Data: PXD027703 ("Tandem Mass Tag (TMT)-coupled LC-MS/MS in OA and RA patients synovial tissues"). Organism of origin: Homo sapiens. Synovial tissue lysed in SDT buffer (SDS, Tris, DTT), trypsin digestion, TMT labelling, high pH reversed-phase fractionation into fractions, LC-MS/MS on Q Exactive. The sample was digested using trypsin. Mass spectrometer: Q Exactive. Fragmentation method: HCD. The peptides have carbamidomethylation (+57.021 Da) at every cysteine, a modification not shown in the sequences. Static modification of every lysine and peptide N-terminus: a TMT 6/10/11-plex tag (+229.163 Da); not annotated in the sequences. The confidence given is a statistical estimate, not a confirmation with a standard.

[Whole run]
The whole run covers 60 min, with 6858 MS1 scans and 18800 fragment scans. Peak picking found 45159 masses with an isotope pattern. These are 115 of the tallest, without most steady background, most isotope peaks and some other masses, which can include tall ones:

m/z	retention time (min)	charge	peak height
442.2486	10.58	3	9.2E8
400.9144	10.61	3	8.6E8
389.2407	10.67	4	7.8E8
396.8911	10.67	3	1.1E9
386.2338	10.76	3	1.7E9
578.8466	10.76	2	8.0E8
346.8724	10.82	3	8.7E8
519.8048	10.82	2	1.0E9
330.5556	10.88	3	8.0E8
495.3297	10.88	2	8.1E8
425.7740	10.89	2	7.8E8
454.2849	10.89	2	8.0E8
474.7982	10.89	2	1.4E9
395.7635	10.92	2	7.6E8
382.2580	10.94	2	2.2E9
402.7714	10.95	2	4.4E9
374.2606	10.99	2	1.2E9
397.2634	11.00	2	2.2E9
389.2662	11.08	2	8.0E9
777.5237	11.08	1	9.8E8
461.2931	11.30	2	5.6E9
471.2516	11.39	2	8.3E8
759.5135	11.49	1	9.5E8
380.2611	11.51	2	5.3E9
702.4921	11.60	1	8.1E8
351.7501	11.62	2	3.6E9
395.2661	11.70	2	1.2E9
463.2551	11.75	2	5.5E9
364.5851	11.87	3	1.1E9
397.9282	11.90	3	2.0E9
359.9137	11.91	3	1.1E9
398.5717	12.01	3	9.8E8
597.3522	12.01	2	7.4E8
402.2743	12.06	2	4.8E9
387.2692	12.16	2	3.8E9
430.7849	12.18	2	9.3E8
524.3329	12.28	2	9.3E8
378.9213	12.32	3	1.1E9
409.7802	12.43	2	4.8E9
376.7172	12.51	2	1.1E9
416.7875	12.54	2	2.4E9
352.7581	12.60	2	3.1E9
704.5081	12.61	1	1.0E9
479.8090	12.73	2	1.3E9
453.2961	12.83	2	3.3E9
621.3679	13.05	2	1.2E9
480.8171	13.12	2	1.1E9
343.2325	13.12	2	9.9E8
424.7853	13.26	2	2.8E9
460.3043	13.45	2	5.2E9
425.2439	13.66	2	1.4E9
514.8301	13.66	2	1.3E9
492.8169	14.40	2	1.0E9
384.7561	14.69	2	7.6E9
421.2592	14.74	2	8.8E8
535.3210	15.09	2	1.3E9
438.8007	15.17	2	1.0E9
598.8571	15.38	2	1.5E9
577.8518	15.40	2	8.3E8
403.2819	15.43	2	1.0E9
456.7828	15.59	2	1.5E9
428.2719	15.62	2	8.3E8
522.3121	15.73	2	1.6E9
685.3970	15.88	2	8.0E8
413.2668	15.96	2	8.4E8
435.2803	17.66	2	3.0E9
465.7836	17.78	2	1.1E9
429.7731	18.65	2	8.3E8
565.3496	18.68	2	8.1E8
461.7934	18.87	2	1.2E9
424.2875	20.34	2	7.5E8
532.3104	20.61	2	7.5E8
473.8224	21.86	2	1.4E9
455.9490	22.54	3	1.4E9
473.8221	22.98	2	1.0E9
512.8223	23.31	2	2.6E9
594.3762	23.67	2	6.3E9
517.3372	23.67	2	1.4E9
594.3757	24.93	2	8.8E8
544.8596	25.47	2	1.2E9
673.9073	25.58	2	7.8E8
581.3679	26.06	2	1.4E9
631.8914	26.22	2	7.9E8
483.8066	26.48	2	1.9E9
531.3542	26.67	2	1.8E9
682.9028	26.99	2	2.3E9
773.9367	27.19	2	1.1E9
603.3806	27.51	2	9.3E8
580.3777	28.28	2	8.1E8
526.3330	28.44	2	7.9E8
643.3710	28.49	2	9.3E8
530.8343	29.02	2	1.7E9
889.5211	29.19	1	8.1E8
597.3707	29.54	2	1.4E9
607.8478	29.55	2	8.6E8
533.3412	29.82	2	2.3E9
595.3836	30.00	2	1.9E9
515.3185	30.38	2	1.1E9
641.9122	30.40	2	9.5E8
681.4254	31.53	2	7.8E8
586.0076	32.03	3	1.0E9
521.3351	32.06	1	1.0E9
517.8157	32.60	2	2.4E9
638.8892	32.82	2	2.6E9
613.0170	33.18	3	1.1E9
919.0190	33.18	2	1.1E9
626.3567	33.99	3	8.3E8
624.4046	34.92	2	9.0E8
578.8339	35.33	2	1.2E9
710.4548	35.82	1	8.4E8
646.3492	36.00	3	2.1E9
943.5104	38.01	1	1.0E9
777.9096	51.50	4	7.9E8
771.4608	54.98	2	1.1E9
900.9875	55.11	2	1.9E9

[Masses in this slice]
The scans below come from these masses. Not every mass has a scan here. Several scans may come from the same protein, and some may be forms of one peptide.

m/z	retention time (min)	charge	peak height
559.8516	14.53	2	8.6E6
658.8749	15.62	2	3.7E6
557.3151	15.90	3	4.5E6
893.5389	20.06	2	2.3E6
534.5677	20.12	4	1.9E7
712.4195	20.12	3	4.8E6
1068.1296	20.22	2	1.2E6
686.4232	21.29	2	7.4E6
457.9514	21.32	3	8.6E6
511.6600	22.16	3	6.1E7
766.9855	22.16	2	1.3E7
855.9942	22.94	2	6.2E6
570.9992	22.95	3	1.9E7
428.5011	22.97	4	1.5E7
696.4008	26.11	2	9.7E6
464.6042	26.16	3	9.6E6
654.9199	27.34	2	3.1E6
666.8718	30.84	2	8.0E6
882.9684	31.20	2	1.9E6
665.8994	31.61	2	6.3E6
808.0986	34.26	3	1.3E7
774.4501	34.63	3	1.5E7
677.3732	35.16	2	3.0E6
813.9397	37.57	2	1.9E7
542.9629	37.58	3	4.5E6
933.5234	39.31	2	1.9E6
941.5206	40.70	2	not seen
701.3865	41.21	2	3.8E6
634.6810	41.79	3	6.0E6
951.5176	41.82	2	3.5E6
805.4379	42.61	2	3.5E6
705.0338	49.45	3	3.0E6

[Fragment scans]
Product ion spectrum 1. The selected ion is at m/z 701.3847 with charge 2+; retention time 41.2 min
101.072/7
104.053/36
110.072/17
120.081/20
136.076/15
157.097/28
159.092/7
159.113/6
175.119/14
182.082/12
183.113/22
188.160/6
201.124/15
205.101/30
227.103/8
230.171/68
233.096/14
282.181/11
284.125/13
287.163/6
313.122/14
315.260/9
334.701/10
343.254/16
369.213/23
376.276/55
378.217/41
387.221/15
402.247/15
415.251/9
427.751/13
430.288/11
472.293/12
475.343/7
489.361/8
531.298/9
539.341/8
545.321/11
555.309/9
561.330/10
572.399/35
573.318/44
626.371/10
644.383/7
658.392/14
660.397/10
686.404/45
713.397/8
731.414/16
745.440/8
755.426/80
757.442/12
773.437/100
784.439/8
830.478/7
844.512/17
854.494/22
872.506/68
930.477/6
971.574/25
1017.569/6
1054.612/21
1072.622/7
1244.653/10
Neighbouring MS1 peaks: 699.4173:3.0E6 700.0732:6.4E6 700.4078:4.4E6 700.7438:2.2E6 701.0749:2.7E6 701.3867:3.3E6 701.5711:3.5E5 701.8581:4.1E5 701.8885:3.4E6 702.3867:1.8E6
Peak annotations: {"y1 +R": 175.119, "y3 +NI": 402.247, "y7": 930.477, "b1 +L": 343.254, "b2 +E": 472.293, "b4 +WV": 757.442, "a1": 315.260, "immonium Q": 101.072, "immonium W": 159.092, "intact tag": 230.171}
Rank 1: LEWVQDNIR
Confidence in the match: 30%
From: Pre-mRNA-processing factor 6 (PRPF6, O94906), if the peptide is right

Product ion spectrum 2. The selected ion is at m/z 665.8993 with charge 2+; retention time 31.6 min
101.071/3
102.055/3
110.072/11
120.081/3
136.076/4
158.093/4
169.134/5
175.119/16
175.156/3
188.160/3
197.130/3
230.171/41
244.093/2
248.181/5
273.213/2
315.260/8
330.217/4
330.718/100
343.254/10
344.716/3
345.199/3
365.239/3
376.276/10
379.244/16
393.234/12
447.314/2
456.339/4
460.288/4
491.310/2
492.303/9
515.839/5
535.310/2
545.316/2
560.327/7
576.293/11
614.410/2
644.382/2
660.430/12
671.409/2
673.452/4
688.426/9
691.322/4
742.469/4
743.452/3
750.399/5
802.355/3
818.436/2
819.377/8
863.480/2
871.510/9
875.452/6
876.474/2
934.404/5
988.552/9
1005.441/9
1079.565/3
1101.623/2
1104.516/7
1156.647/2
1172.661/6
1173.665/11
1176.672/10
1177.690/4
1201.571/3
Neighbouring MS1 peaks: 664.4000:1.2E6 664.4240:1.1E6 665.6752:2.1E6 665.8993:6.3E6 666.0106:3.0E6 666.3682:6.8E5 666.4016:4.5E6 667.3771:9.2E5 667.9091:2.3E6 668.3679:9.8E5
Peak annotations: {"y1 +R": 175.119, "y4 +ITA": 460.288, "y7 +TQE": 818.436, "y8 +G": 875.452, "y9 +L": 988.552, "b1 +I": 343.254, "b2 +L": 456.339, "b4 +GT": 614.410, "b5 +Q": 742.469, "b6 +E": 871.510, "y1-17": 158.093, "a1": 315.260, "immonium Q": 101.071, "immonium E": 102.055, "intact tag": 230.171}
Rank 1: ILGTQEITAR
Confidence in the match: 99%
From: EH domain-binding protein 1-like protein 1 (EHBP1L1, Q8N3D4)

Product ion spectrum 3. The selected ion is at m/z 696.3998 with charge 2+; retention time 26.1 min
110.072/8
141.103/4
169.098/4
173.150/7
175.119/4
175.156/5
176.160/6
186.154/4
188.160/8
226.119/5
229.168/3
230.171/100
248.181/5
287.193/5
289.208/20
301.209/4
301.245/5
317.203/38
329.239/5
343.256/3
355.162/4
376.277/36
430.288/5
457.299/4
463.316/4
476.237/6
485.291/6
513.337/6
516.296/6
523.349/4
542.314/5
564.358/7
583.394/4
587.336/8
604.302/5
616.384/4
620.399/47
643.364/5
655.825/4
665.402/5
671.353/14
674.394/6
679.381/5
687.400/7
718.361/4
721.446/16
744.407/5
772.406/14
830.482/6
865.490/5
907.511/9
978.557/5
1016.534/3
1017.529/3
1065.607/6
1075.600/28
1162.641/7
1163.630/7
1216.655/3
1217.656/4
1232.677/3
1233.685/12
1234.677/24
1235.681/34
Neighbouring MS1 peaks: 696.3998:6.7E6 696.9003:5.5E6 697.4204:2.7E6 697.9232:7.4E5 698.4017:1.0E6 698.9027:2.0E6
Peak annotations: {"y1 +K": 376.277, "y2 +F": 523.349, "y3 +P": 620.399, "y4 +T": 721.446, "y6 +GE": 907.511, "y7 +A": 978.557, "y8 +P": 1075.600, "b1 +S": 317.203, "b3 +PA": 485.291, "b4 +G": 542.314, "b5 +E": 671.353, "b6 +T": 772.406, "b8 +PF": 1016.534, "a1": 289.208, "a3": 457.299, "a5": 643.364, "a6": 744.407, "precursor-18^2": 687.400, "internal PAG": 226.119, "internal PAGE": 355.162, "intact tag": 230.171, "b8 M+1": 1017.529}
Rank 1: SPAGETPFK
Confidence in the match: 99%
From: Protein O-glucosyltransferase 3 (POGLUT3, Q7Z4H8)

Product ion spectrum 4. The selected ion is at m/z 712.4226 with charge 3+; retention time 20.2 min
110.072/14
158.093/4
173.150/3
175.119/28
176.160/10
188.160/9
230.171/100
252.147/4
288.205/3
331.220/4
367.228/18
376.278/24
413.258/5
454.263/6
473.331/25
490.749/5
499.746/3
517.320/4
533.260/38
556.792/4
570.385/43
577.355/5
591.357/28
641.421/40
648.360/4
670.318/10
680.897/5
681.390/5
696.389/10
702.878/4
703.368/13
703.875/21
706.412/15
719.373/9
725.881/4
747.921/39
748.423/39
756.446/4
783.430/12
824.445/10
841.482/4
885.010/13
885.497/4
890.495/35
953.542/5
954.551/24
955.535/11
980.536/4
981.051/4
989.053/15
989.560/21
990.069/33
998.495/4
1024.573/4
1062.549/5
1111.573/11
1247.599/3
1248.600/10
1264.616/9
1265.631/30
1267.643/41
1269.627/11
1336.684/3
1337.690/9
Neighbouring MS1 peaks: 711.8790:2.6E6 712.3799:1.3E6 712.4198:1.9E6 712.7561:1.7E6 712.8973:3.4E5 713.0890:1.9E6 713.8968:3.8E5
Peak annotations: {"y1 +K": 376.278, "y2 +P": 473.331, "y3 +P": 570.385, "y4 +A": 641.421, "y5 +D": 756.446, "y7 +PT": 954.551, "y11^2": 841.482, "y12^2 +S": 885.010, "b1 +H": 367.228, "b2 +S": 454.263, "b4 +LE": 696.389, "b5 +Q": 824.445, "b6^2 +K": 591.357, "b9^2 +PTD": 747.921, "b10^2 +A": 783.430, "b8-18^2": 681.390, "precursor-18^3": 706.412, "immonium H": 110.072, "intact tag": 230.171, "b9^2 M+1": 748.423}
Rank 1: HSLEQKPTDAPPK
Confidence in the match: 99%
From: HLA class II histocompatibility antigen gamma chain (CD74, P04233)
Probably mixed in: MGDHLTNLHR, 2+, precursor 711.88. Ions: y1 175.119, b3 533.260, b4 670.318, y7 890.495, b7 998.495, y9 1062.549, b8 1111.573

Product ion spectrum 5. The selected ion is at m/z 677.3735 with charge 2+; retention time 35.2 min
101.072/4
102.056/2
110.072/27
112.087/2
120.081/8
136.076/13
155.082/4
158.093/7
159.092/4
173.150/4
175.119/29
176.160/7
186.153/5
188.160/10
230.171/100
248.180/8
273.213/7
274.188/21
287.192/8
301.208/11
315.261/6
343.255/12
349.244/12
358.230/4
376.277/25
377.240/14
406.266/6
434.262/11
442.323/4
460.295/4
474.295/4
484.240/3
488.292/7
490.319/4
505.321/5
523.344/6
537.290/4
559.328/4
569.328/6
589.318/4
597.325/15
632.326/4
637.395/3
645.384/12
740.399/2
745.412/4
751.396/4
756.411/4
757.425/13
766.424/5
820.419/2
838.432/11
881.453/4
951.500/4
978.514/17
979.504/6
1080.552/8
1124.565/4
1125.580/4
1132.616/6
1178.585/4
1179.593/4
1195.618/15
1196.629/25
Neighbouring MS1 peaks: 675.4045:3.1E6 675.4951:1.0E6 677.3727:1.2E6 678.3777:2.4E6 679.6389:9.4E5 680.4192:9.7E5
Peak annotations: {"y1 +R": 175.119, "y2 +V": 274.188, "y7": 757.425, "b1 +G": 287.192, "b2 +F": 434.262, "b3 +Y": 597.325, "b5 +PG": 751.396, "b6 +S": 838.432, "b8 +IE": 1080.552, "y1-17": 158.093, "y7-17": 740.399, "b6-18": 820.419, "a2": 406.266, "a3": 569.328, "internal PGSIE": 484.240, "immonium E": 102.056, "immonium R-17": 112.087, "immonium F": 120.081, "immonium Y": 136.076, "intact tag": 230.171}
Rank 1: GFYPGSIEVR
Confidence in the match: 99%
From: HLA class II histocompatibility antigen, DRB1 beta chain (HLA-DRB1, P01911) (or a close relative)

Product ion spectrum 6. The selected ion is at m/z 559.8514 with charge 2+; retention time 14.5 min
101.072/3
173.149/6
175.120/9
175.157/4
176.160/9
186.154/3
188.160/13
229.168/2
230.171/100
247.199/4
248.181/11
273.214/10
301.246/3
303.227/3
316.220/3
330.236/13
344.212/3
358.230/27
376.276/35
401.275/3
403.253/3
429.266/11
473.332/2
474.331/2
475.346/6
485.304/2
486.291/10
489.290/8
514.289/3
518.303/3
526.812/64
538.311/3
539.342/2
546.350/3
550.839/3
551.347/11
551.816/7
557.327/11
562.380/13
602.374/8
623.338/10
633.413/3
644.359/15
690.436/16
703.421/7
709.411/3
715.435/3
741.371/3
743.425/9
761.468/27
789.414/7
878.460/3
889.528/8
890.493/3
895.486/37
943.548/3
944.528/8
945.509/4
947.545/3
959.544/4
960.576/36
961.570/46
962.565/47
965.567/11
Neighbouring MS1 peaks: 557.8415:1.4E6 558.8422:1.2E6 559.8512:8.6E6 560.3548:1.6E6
Peak annotations: {"y1 +K": 376.276, "y2 +V": 475.346, "y3 +S": 562.380, "y4 +A": 633.413, "y5 +G": 690.436, "y6 +A": 761.468, "b1 +Q": 358.230, "b2 +A": 429.266, "b3 +G": 486.291, "b4 +A": 557.327, "b5 +S": 644.359, "b6 +V": 743.425, "a1": 330.236, "a2": 401.275, "a6": 715.435, "precursor-18^2": 550.839, "precursor-17^2": 551.347, "immonium Q": 101.072, "intact tag": 230.171}
Rank 1: QAGASVK
Confidence in the match: 99%
From: WASH complex subunit 2A (WASHC2A, Q641Q2) (or a close relative)

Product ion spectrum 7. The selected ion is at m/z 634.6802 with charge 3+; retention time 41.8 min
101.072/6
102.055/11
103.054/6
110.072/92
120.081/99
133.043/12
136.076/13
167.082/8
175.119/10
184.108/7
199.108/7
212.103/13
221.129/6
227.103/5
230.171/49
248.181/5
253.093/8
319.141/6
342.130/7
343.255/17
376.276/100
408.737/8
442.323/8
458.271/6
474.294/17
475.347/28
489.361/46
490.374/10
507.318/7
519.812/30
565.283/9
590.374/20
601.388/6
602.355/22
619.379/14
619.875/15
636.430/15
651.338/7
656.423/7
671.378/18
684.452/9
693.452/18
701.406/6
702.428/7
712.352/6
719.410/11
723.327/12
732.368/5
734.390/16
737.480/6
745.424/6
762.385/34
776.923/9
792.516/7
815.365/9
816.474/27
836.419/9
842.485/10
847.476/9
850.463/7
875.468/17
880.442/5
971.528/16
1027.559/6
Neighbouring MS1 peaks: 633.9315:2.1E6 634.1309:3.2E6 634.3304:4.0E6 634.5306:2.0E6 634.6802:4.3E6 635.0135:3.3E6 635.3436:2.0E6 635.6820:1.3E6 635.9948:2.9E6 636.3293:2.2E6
Peak annotations: {"y1 +K": 376.276, "y2 +V": 475.347, "y3 +D": 590.374, "y4 +E": 719.410, "y5 +P": 816.474, "y5^2": 408.737, "y7 +PN": 1027.559, "b1 +L": 343.255, "b2 +M": 474.294, "b3 +Q": 602.355, "b4 +C": 762.385, "b5 +L": 875.468, "y4-18": 701.406, "a4": 734.390, "a5": 847.476, "internal PED": 342.130, "immonium Q": 101.072, "immonium E": 102.055, "immonium C(cam)": 133.043, "intact tag": 230.171}
Rank 1: LMQCLPNPEDVK
Confidence in the match: 99%
From: C4b-binding protein alpha chain (C4BPA, P04003)
Probably mixed in: GYDFPAVLR, 2+, precursor 633.86. Ions: y1 175.119, b3 565.283, y6 702.428, b4 712.352, b6 880.442

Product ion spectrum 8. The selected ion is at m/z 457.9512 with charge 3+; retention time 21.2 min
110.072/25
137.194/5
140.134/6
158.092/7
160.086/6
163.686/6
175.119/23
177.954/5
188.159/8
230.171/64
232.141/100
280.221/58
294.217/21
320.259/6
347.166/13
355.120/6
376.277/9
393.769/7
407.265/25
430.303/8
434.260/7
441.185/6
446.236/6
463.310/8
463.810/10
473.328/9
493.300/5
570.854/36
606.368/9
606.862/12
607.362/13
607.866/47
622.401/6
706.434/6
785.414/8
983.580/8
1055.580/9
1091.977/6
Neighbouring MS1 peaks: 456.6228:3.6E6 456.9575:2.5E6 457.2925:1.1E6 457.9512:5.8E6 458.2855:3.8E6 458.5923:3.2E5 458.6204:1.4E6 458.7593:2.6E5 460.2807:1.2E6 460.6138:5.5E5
Peak annotations: {"y1 +R": 175.119, "y2 +G": 232.141, "y3 +N[Deamidated]": 347.166, "y4 +V": 446.236, "y7 +PEL": 785.414, "b1^2 +K": 294.217, "b3^2 +PE": 407.265, "b4^2 +L": 463.810, "b6^2 +VN[Deamidated]": 570.854, "y1-17": 158.092, "intact tag": 230.171}
Rank 1: KPELVN[Deamidated]GR
Confidence in the match: 99%
From: C4b-binding protein alpha chain (C4BPA, P04003)

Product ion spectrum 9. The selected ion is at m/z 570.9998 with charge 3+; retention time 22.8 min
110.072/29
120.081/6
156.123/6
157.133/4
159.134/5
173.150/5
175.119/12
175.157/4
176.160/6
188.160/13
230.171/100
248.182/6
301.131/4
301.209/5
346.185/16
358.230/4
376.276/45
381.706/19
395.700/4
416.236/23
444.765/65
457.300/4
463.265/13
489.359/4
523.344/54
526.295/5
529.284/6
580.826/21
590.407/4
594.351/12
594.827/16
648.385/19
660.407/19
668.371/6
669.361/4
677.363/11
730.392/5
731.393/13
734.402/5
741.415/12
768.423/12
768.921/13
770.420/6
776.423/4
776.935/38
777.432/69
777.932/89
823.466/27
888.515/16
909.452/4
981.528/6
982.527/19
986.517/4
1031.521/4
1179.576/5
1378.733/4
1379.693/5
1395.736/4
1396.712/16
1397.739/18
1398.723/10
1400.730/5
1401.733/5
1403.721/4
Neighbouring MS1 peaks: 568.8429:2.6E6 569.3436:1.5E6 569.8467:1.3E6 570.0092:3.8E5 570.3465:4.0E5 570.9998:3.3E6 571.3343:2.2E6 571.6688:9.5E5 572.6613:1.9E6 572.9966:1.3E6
Peak annotations: {"y1 +K": 376.276, "y2 +F": 523.344, "y3 +H": 660.407, "y4 +Y": 823.466, "y6^2 +KD": 648.385, "b1 +A": 301.209, "b2 +D": 416.236, "b4 +KD": 888.515, "b4^2": 444.765, "b5^2 +Y": 526.295, "b6^2 +H": 594.827, "b7^2 +F": 668.371, "immonium H": 110.072, "immonium F": 120.081, "intact tag": 230.171}
Rank 1: ADKDYHFK
Confidence in the match: 99%
From: Nucleophosmin (NPM1, P06748)

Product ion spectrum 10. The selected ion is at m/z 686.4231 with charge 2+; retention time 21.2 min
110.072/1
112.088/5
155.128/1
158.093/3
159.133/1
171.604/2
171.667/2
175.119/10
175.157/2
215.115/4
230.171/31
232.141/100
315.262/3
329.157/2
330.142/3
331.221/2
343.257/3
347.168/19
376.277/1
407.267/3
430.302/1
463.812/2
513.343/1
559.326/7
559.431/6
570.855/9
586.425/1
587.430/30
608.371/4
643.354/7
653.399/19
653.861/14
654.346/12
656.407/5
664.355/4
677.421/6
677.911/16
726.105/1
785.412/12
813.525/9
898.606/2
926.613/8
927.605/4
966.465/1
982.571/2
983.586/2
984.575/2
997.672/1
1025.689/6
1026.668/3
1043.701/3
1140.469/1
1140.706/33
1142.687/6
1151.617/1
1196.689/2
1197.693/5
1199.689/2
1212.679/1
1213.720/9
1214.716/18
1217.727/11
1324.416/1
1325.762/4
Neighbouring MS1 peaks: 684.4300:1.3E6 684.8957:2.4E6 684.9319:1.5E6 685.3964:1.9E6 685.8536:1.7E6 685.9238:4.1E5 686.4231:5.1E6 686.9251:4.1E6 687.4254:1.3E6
Same neutral mass as scan 8, in a different charge state and at about the same time. Shared peaks include that scan's b4^2, b6^2, y1, y2, y3 and y7.
Peak annotations: {"y1 +R": 175.119, "y2 +G": 232.141, "y3 +N[Deamidated]": 347.168, "y5 +LV": 559.326, "y7 +PE": 785.412, "b1 +K": 587.430, "b3 +PE": 813.525, "b4 +L": 926.613, "b4^2": 463.812, "b5^2 +V": 513.343, "b6 +N[Deamidated]": 1140.706, "b6^2": 570.855, "y1-17": 158.093, "y2-17": 215.115, "y3-18": 329.157, "y3-17": 330.142, "a1": 559.431, "precursor-18^2": 677.421, "precursor-17^2": 677.911, "immonium R-17": 112.088, "intact tag": 230.171}
Rank 1: KPELVN[Deamidated]GR
Confidence in the match: 99%
From: C4b-binding protein alpha chain (C4BPA, P04003)

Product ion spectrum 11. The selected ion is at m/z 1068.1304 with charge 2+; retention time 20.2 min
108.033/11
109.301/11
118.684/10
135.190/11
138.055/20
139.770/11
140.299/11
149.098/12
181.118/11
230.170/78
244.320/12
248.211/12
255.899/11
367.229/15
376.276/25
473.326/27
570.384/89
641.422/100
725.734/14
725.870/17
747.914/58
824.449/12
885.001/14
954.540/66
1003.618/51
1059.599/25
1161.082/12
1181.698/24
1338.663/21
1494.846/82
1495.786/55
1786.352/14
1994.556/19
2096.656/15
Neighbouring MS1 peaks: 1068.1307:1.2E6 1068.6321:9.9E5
The same neutral mass as scan 4, at another charge and at about the same time. Recurring here: scan 4's b5, b9^2, y1, y2, y3, y4, y7 and y12^2.
Peak annotations: {"y1 +K": 376.276, "y2 +P": 473.326, "y3 +P": 570.384, "y4 +A": 641.422, "y7 +PTD": 954.540, "y12^2": 885.001, "b1 +H": 367.229, "b5": 824.449, "b6 +K": 1181.698, "b9 +PTD": 1494.846, "b9^2": 747.914, "precursor-17^2": 1059.599, "intact tag": 230.170}
Rank 1: HSLEQKPTDAPPK
Confidence in the match: 99%
From: HLA class II histocompatibility antigen gamma chain (CD74, P04233)

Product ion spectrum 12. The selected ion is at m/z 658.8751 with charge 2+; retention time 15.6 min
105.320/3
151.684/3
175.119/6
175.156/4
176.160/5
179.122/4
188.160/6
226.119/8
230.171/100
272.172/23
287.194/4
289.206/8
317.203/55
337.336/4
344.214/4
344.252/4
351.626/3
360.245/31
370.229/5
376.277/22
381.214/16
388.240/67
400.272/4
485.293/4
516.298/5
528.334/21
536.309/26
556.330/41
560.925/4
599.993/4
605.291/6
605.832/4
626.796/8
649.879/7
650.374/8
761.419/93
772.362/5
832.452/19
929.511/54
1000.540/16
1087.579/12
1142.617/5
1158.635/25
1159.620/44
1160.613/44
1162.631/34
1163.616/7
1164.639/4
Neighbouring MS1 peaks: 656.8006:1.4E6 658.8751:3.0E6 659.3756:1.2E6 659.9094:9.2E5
Peak annotations: {"y1 +K": 376.277, "y2 +C": 536.309, "y4 +PQ": 761.419, "y4^2": 381.214, "y5 +A": 832.452, "y6 +P": 929.511, "y7 +A": 1000.540, "b1 +S": 317.203, "b2 +A": 388.240, "b3 +P": 485.293, "b4 +A": 556.330, "b2-18": 370.229, "a1": 289.206, "a2": 360.245, "a4": 528.334, "internal PQ": 226.119, "intact tag": 230.171}
Rank 1: SAPAPQCK
Confidence in the match: 99%
From: C4b-binding protein alpha chain (C4BPA, P04003)

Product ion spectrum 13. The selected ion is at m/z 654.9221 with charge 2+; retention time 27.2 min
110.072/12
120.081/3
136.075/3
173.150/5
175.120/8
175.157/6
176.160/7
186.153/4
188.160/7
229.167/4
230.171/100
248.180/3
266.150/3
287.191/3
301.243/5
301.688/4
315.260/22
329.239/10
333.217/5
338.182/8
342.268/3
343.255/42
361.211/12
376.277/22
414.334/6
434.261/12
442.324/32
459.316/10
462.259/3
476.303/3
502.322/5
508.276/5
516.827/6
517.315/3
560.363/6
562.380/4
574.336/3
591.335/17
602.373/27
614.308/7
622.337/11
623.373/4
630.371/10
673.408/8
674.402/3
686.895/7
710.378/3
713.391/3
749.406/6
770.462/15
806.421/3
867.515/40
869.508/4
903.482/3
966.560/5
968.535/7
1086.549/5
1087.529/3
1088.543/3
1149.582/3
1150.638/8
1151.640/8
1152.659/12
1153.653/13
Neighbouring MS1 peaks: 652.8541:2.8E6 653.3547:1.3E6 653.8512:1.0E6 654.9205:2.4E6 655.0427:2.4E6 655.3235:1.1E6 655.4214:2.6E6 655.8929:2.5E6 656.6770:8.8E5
Peak annotations: {"y1 +K": 376.277, "y3 +PE": 602.373, "y4 +A": 673.408, "y5 +P": 770.462, "y6 +P": 867.515, "y6^2": 434.261, "b1 +I": 343.255, "b2 +V": 442.324, "a1": 315.260, "internal PPA": 266.150, "intact tag": 230.171}
Rank 1: IVPPAPEK
Confidence in the match: 99%
From: Sorting nexin-2 (SNX2, O60749)

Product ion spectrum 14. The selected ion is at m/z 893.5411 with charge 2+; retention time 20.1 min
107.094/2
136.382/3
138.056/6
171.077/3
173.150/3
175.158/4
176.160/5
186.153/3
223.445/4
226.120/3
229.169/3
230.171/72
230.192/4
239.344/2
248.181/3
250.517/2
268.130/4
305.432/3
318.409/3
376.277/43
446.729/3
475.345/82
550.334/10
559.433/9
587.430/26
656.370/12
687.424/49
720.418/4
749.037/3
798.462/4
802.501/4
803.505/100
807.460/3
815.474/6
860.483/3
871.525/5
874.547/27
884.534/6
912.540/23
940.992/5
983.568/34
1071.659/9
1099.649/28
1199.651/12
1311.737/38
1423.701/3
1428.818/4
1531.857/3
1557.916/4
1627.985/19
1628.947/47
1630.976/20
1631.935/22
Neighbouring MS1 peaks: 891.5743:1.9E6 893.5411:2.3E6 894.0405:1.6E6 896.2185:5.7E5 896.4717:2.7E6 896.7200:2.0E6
Peak annotations: {"y1 +K": 376.277, "y2 +V": 475.345, "y4 +PD": 687.424, "y5 +Q": 815.474, "y6 +P": 912.540, "y7 +A": 983.568, "y9 +TD": 1199.651, "b1 +K": 587.430, "b3 +TD": 803.505, "b4 +A": 874.547, "b6 +PQ": 1099.649, "b6^2": 550.334, "b8 +PD": 1311.737, "b8^2": 656.370, "y5-17": 798.462, "a1": 559.433, "a6": 1071.659, "precursor-18^2": 884.534, "internal PQ": 226.120, "intact tag": 230.171}
Rank 1: KTDAPQPDVK
Confidence in the match: 99%
From: Calnexin (CANX, P27824)

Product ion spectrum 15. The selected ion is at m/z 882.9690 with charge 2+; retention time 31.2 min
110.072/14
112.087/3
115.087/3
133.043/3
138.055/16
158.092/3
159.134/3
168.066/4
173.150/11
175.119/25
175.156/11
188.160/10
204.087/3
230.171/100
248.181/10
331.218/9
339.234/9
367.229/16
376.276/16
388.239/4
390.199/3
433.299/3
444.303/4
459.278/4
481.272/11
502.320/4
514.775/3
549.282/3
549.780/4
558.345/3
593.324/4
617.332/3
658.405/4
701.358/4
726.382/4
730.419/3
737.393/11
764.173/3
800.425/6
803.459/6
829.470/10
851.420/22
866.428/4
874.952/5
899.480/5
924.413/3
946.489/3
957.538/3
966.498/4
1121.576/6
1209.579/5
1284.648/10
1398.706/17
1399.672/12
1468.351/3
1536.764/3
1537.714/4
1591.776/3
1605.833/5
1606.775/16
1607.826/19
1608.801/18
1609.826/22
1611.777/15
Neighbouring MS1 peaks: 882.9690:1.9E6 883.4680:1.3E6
Peak annotations: {"y1 +R": 175.119, "y6": 737.393, "y7 +E": 866.428, "y10 +GVV": 1121.576, "y11 +Y": 1284.648, "y12 +N": 1398.706, "b1 +H": 367.229, "b2 +N": 481.272, "b4 +YG": 701.358, "b5 +V": 800.425, "b6 +V": 899.480, "b7^2 +E": 514.775, "y1-17": 158.092, "b8-18^2": 549.282, "b8-17^2": 549.780, "a1": 339.234, "immonium H": 110.072, "immonium R-17": 112.087, "intact tag": 230.171}
Rank 1: HNYGVVESFTVQR
Confidence in the match: 99%
From: HLA class II histocompatibility antigen, DRB1 beta chain (HLA-DRB1, P01911)

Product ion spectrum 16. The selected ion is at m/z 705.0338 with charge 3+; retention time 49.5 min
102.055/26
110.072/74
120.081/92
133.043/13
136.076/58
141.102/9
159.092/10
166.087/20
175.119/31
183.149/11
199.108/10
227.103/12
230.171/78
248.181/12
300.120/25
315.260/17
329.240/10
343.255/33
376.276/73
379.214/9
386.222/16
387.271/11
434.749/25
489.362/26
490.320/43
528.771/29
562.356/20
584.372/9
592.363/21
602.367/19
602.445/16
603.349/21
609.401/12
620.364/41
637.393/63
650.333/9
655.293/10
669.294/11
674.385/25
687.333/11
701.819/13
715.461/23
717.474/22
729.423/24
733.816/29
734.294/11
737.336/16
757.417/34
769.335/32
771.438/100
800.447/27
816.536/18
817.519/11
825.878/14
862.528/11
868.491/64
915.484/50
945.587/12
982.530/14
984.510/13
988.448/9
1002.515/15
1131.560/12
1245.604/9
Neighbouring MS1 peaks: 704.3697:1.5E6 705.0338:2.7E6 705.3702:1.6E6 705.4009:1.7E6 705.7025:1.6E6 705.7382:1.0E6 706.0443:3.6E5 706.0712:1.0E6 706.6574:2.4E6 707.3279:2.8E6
Peak annotations: {"y1 +R": 175.119, "y3 +VL": 387.271, "y5 +SE": 603.349, "y6 +A": 674.385, "y7 +P": 771.438, "y7^2": 386.222, "y8 +P": 868.491, "y8^2": 434.749, "y9 +N": 982.530, "b1 +I": 343.255, "b2 +F": 490.320, "b3 +F": 637.393, "b5 +YD": 915.484, "b6 +S": 1002.515, "b7 +E": 1131.560, "b8 +N": 1245.604, "b6-18": 984.510, "a1": 315.260, "a3": 609.401, "immonium E": 102.055, "immonium F": 120.081, "immonium Y": 136.076, "intact tag": 230.171}
Rank 1: IFFYDSENPPASEVLR
Confidence in the match: 99%
From: Serum paraoxonase/arylesterase 1 (PON1, P27169)

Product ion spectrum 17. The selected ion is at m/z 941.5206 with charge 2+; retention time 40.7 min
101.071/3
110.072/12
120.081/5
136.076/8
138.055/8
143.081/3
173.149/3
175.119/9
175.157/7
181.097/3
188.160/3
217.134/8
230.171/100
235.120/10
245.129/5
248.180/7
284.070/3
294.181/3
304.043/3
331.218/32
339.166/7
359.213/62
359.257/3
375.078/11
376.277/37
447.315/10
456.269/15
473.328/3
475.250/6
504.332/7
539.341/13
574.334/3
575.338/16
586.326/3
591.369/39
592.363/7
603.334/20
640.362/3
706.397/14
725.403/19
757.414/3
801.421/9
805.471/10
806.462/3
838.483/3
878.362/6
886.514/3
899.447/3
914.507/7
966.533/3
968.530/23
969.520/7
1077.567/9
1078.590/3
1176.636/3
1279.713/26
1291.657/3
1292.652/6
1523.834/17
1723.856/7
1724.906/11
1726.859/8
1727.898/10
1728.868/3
Peak annotations: {"y1 +K": 376.277, "y2 +Q": 504.332, "y3 +S": 591.369, "y4 +D": 706.397, "y5 +V": 805.471, "y6 +Y": 968.530, "y9 +PTI": 1279.713, "y9^2": 640.362, "y11 +PF": 1523.834, "b1 +E": 359.213, "b2 +P": 456.269, "b3 +F": 603.334, "b5 +PT": 801.421, "b6 +I": 914.507, "b7 +Y": 1077.567, "b8 +V": 1176.636, "b9 +D": 1291.657, "y3-17": 574.334, "a1": 331.218, "a3": 575.338, "internal PF-28": 217.134, "internal PF": 245.129, "immonium Q": 101.071, "immonium F": 120.081, "immonium Y": 136.076, "intact tag": 230.171}
Rank 1: EPFPTIYVDSQK
Confidence in the match: 99%
From: Asparagine--tRNA ligase, cytoplasmic (NARS1, O43776)

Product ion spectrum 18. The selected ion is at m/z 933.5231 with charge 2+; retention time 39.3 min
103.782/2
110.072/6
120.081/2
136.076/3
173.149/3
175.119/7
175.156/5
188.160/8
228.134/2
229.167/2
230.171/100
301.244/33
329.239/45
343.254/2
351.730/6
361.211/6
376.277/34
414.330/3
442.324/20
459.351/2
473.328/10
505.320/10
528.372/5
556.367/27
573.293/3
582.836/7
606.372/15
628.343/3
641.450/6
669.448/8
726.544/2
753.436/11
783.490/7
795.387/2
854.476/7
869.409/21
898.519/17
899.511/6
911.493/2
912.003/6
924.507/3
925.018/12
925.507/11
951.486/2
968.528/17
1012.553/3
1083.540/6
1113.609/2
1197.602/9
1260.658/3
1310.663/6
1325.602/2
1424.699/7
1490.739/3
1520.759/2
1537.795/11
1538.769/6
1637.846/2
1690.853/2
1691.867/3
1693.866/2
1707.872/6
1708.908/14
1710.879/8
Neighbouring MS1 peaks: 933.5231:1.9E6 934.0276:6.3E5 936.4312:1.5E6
Peak annotations: {"y1 +K": 376.277, "y2 +E": 505.320, "y3 +T": 606.372, "y4 +F": 753.436, "y5 +T": 854.476, "y6 +N": 968.528, "y7 +D": 1083.540, "y8 +N": 1197.602, "y9 +L": 1310.663, "y10 +N": 1424.699, "y11 +I": 1537.795, "b1 +V": 329.239, "b2 +I": 442.324, "b3 +N": 556.367, "b4 +L": 669.448, "b5 +N": 783.490, "b6 +D": 898.519, "b7 +N": 1012.553, "b8 +T": 1113.609, "b9 +F": 1260.658, "b11 +TE": 1490.739, "y6-17": 951.486, "y11-17": 1520.759, "a1": 301.244, "a2": 414.330, "a3": 528.372, "a4": 641.450, "precursor-18^2": 924.507, "precursor-17^2": 925.018, "internal IN": 228.134, "immonium F": 120.081, "intact tag": 230.171}
Rank 1: VINLNDNTFTEK
Confidence in the match: 99%
From: Ran GTPase-activating protein 1 (RANGAP1, P46060)

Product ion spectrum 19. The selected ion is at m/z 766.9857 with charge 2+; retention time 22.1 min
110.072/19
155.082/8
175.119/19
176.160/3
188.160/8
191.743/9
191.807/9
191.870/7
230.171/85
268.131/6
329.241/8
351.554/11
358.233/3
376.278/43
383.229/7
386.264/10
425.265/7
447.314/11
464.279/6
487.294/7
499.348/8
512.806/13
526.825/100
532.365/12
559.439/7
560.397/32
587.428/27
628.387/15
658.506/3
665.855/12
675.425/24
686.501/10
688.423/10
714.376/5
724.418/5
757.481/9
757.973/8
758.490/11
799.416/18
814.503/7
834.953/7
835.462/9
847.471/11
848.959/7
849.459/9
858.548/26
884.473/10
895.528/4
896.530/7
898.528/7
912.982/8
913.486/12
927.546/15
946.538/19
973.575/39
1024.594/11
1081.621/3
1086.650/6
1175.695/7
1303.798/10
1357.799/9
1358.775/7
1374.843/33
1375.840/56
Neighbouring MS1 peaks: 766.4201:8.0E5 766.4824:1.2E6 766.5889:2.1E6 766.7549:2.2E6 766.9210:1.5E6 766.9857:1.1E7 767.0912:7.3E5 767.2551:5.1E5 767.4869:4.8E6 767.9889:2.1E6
Peak annotations: {"y1 +K": 376.278, "y2 +A": 447.314, "y3 +I": 560.397, "y4 +D": 675.425, "y6 +GD": 847.471, "y7 +V": 946.538, "b1 +K": 587.428, "b2 +V": 686.501, "b4 +GD": 858.548, "b5 +D": 973.575, "b5^2": 487.294, "b6 +I": 1086.650, "a1": 559.439, "a2": 658.506, "precursor-18^2": 757.973, "intact tag": 230.171}
Rank 1: KVGDDIAK
Confidence in the match: 99%
From: Large ribosomal subunit protein uL11 (RPL12, P30050)

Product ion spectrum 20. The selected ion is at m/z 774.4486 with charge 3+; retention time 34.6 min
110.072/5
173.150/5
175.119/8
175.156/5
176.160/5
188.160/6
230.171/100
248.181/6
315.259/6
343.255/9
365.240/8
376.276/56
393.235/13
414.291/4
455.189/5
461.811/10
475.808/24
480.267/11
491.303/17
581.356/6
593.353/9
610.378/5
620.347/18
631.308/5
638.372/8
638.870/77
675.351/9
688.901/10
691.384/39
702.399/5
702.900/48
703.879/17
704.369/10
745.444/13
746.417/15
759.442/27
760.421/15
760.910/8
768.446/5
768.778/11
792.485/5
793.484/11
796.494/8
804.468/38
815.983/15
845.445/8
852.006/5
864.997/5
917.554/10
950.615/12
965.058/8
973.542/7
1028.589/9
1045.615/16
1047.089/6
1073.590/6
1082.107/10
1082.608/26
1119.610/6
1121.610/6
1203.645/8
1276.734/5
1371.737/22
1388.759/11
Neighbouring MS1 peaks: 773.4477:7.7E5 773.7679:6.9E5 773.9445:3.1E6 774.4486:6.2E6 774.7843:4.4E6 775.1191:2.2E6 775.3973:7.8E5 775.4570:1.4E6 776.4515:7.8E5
Peak annotations: {"y1 +K": 376.276, "y2 +D": 491.303, "y3 +E": 620.347, "y4 +A": 691.384, "y5 +L": 804.468, "y6 +I": 917.554, "y7 +Q": 1045.615, "y10 +PND": 1371.737, "y11^2 +K": 864.997, "y13^2 +SL": 965.058, "b1 +Y": 393.235, "b2 +S": 480.267, "b3 +L": 593.353, "b4 +K": 950.615, "b4^2": 475.808, "b6^2 +PN": 581.356, "b7 +D": 1276.734, "b7^2": 638.870, "b8^2 +Q": 702.900, "b9^2 +I": 759.442, "b10^2 +L": 815.983, "b13^2 +AED": 973.542, "y7-17": 1028.589, "a1": 365.240, "precursor-18^3": 768.446, "precursor-17^3": 768.778, "internal PNDQ": 455.189, "intact tag": 230.171}
Rank 1: YSLKPNDQILAEDK
Confidence in the match: 99%
From: Adenosine kinase (ADK, P55263)

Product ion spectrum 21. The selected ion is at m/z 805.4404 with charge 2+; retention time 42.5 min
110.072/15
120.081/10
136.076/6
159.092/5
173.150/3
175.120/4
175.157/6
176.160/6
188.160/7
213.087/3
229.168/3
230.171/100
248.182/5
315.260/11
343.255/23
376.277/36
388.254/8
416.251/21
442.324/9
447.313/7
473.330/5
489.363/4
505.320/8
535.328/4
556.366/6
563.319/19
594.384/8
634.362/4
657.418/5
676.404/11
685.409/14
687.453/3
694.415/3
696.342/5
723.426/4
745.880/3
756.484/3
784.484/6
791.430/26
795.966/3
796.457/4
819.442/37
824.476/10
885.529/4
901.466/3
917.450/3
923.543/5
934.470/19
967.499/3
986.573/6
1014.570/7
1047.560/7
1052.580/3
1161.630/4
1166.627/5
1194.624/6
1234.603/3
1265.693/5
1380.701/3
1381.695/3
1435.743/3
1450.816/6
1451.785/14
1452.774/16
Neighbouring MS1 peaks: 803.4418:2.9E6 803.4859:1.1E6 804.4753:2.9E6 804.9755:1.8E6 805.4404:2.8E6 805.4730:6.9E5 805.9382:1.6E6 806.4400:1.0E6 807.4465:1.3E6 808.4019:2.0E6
Peak annotations: {"y1 +K": 376.277, "y2 +E": 505.320, "y3 +E": 634.362, "y5 +GQ": 819.442, "y6 +N[Deamidated]": 934.470, "y7 +L": 1047.560, "y8 +F": 1194.624, "b1 +W": 416.251, "b2 +F": 563.319, "b3 +L": 676.404, "b4 +N[Deamidated]": 791.430, "b8": 1234.603, "y6-17": 917.450, "a1": 388.254, "a2": 535.328, "immonium F": 120.081, "immonium W": 159.092, "intact tag": 230.171}
Rank 1: WFLN[Deamidated]GQEEK
Confidence in the match: 99%
From: HLA class II histocompatibility antigen, DRB1 beta chain (HLA-DRB1, P01911)

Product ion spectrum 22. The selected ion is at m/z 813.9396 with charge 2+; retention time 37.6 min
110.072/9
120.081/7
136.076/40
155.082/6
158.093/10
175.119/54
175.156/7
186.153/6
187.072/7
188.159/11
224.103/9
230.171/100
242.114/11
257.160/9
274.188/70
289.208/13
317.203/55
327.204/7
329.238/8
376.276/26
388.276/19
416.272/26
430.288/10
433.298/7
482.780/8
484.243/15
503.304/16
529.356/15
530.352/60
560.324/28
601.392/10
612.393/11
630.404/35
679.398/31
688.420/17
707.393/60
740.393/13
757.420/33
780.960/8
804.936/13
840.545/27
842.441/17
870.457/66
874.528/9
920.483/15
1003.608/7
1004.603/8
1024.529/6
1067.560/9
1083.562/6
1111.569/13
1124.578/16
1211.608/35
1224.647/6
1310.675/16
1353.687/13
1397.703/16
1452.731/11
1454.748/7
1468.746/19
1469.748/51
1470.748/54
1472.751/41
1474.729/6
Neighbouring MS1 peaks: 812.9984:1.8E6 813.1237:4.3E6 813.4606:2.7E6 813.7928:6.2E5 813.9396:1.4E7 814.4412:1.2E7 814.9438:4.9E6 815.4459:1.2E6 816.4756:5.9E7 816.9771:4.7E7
Relative to scan 5, this peptide measures about 273.13 Da heavier. Recurring here: that scan's y1, y2 and y7. Shifted by that mass: scan 5's b1 to 560.324 (b4 here), b2 to 707.393 (b5 here), b3 to 870.457 (b6 here), b5 to 1024.529 (b8 here), b6 to 1111.569 (b9 here).
Peak annotations: {"y1 +R": 175.119, "y2 +V": 274.188, "y7": 757.420, "y8 +Y": 920.483, "y9 +F": 1067.560, "y10 +G": 1124.578, "y11 +S": 1211.608, "y12 +V": 1310.675, "b1 +S": 317.203, "b2 +V": 416.272, "b3 +S": 503.304, "b4 +G": 560.324, "b5 +F": 707.393, "b6 +Y": 870.457, "b8 +PG": 1024.529, "b9 +S": 1111.569, "b10 +I": 1224.647, "b11 +E": 1353.687, "y1-17": 158.093, "y2-17": 257.160, "y7-17": 740.393, "a1": 289.208, "a2": 388.276, "a5": 679.398, "a9": 1083.562, "precursor-18^2": 804.936, "internal PG": 155.082, "internal PGS-18": 224.103, "internal PGS": 242.114, "internal PGSIE": 484.243, "immonium F": 120.081, "immonium Y": 136.076, "intact tag": 230.171}
Rank 1: SVSGFYPGSIEVR
Confidence in the match: 99%
From: HLA class II histocompatibility antigen, DRB1 beta chain (HLA-DRB1, P01911) (or a close relative)

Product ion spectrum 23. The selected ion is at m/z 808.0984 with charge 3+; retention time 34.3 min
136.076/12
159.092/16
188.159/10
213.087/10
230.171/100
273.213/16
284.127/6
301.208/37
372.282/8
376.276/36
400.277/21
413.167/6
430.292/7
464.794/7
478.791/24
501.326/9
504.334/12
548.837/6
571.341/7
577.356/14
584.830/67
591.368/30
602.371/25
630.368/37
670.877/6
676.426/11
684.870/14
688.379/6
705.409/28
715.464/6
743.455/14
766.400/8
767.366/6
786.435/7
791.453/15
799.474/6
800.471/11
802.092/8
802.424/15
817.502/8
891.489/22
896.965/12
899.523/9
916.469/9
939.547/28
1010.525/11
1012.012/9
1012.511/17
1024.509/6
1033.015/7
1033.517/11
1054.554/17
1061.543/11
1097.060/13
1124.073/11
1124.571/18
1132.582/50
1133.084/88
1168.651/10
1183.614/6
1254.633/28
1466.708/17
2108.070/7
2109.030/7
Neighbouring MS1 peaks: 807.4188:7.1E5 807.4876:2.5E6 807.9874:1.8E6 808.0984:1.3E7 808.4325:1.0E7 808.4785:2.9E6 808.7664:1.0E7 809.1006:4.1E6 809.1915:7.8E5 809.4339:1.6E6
Peak annotations: {"y1 +K": 376.276, "y2 +Q": 504.334, "y3 +S": 591.368, "y4 +N": 705.409, "y5 +W": 891.489, "y6 +Y": 1054.554, "y8 +AE": 1254.633, "y10 +PD": 1466.708, "y13^2 +LGR": 896.965, "y15^2 +TE": 1012.012, "y16^2 +V": 1061.543, "b1 +A": 301.208, "b2 +V": 400.277, "b3 +T": 501.326, "b4 +E": 630.368, "b5 +L": 743.455, "b6 +G": 800.471, "b7^2 +R": 478.791, "b9 +PD": 1168.651, "b9^2": 584.830, "b11^2 +AE": 684.870, "b12^2 +Y": 766.400, "b14^2 +WN": 916.469, "y4-17": 688.379, "b7-17": 939.547, "a1": 273.213, "a2": 372.282, "a4": 602.371, "precursor-18^3": 802.092, "precursor-17^3": 802.424, "internal PD": 213.087, "internal PDA": 284.127, "internal PDAE": 413.167, "immonium Y": 136.076, "immonium W": 159.092, "intact tag": 230.171, "y15^2 M+1": 1012.511}
Rank 1: AVTELGRPDAEYWNSQK
Confidence in the match: 99%
From: HLA class II histocompatibility antigen, DRB1 beta chain (HLA-DRB1, P01911) (or a close relative)

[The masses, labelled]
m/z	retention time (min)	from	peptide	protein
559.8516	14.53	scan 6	QAGASVK	WASHC2A (or a close relative)
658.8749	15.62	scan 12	SAPAPQCK	C4BPA
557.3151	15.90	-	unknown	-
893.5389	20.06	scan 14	KTDAPQPDVK	CANX
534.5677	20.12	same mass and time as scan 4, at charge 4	HSLEQKPTDAPPK	CD74
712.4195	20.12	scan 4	HSLEQKPTDAPPK	CD74
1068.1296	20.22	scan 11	HSLEQKPTDAPPK	CD74
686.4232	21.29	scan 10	KPELVN[Deamidated]GR	C4BPA
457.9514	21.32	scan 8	KPELVN[Deamidated]GR	C4BPA
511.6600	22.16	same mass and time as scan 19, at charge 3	KVGDDIAK	RPL12
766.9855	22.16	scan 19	KVGDDIAK	RPL12
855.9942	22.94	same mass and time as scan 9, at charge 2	ADKDYHFK	NPM1
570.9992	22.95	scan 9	ADKDYHFK	NPM1
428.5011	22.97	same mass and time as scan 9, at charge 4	ADKDYHFK	NPM1
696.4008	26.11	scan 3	SPAGETPFK	POGLUT3
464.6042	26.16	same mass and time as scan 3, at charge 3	SPAGETPFK	POGLUT3
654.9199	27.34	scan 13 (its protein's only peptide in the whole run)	IVPPAPEK	SNX2 (rests on one peptide)
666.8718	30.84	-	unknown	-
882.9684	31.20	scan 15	HNYGVVESFTVQR	HLA-DRB1
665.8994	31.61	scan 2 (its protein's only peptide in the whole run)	ILGTQEITAR	EHBP1L1 (rests on one peptide)
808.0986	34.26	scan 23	AVTELGRPDAEYWNSQK	HLA-DRB1 (or a close relative)
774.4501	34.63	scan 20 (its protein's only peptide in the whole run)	YSLKPNDQILAEDK	ADK (rests on one peptide)
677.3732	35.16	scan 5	GFYPGSIEVR	HLA-DRB1 (or a close relative)
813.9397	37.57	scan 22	SVSGFYPGSIEVR	HLA-DRB1 (or a close relative)
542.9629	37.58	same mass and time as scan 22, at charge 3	SVSGFYPGSIEVR	HLA-DRB1 (or a close relative)
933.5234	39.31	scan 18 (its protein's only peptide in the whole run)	VINLNDNTFTEK	RANGAP1 (rests on one peptide)
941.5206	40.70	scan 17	EPFPTIYVDSQK	NARS1
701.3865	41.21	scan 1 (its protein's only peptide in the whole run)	LEWVQDNIR (only a guess)	PRPF6, if the peptide is right (rests on one peptide)
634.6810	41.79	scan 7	LMQCLPNPEDVK	C4BPA
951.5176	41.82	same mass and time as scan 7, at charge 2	LMQCLPNPEDVK	C4BPA
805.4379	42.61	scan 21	WFLN[Deamidated]GQEEK	HLA-DRB1
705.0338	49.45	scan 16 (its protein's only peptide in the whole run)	IFFYDSENPPASEVLR	PON1 (rests on one peptide)

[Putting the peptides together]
- Scans 5, 15, 21, 22 and 23: 5 peptides of HLA class II histocompatibility antigen, DRB1 beta chain (HLA-DRB1, P01911). These scans cover residues 78-94, 110-122 and 147-168 of its 266 residues. 3 of the peptides could also come from a close relative.
- Scans 7, 8, 10 and 12: 3 peptides of C4b-binding protein alpha chain (C4BPA, P04003). These scans cover residues 474-481, 486-493 and 555-566 of its 597 residues.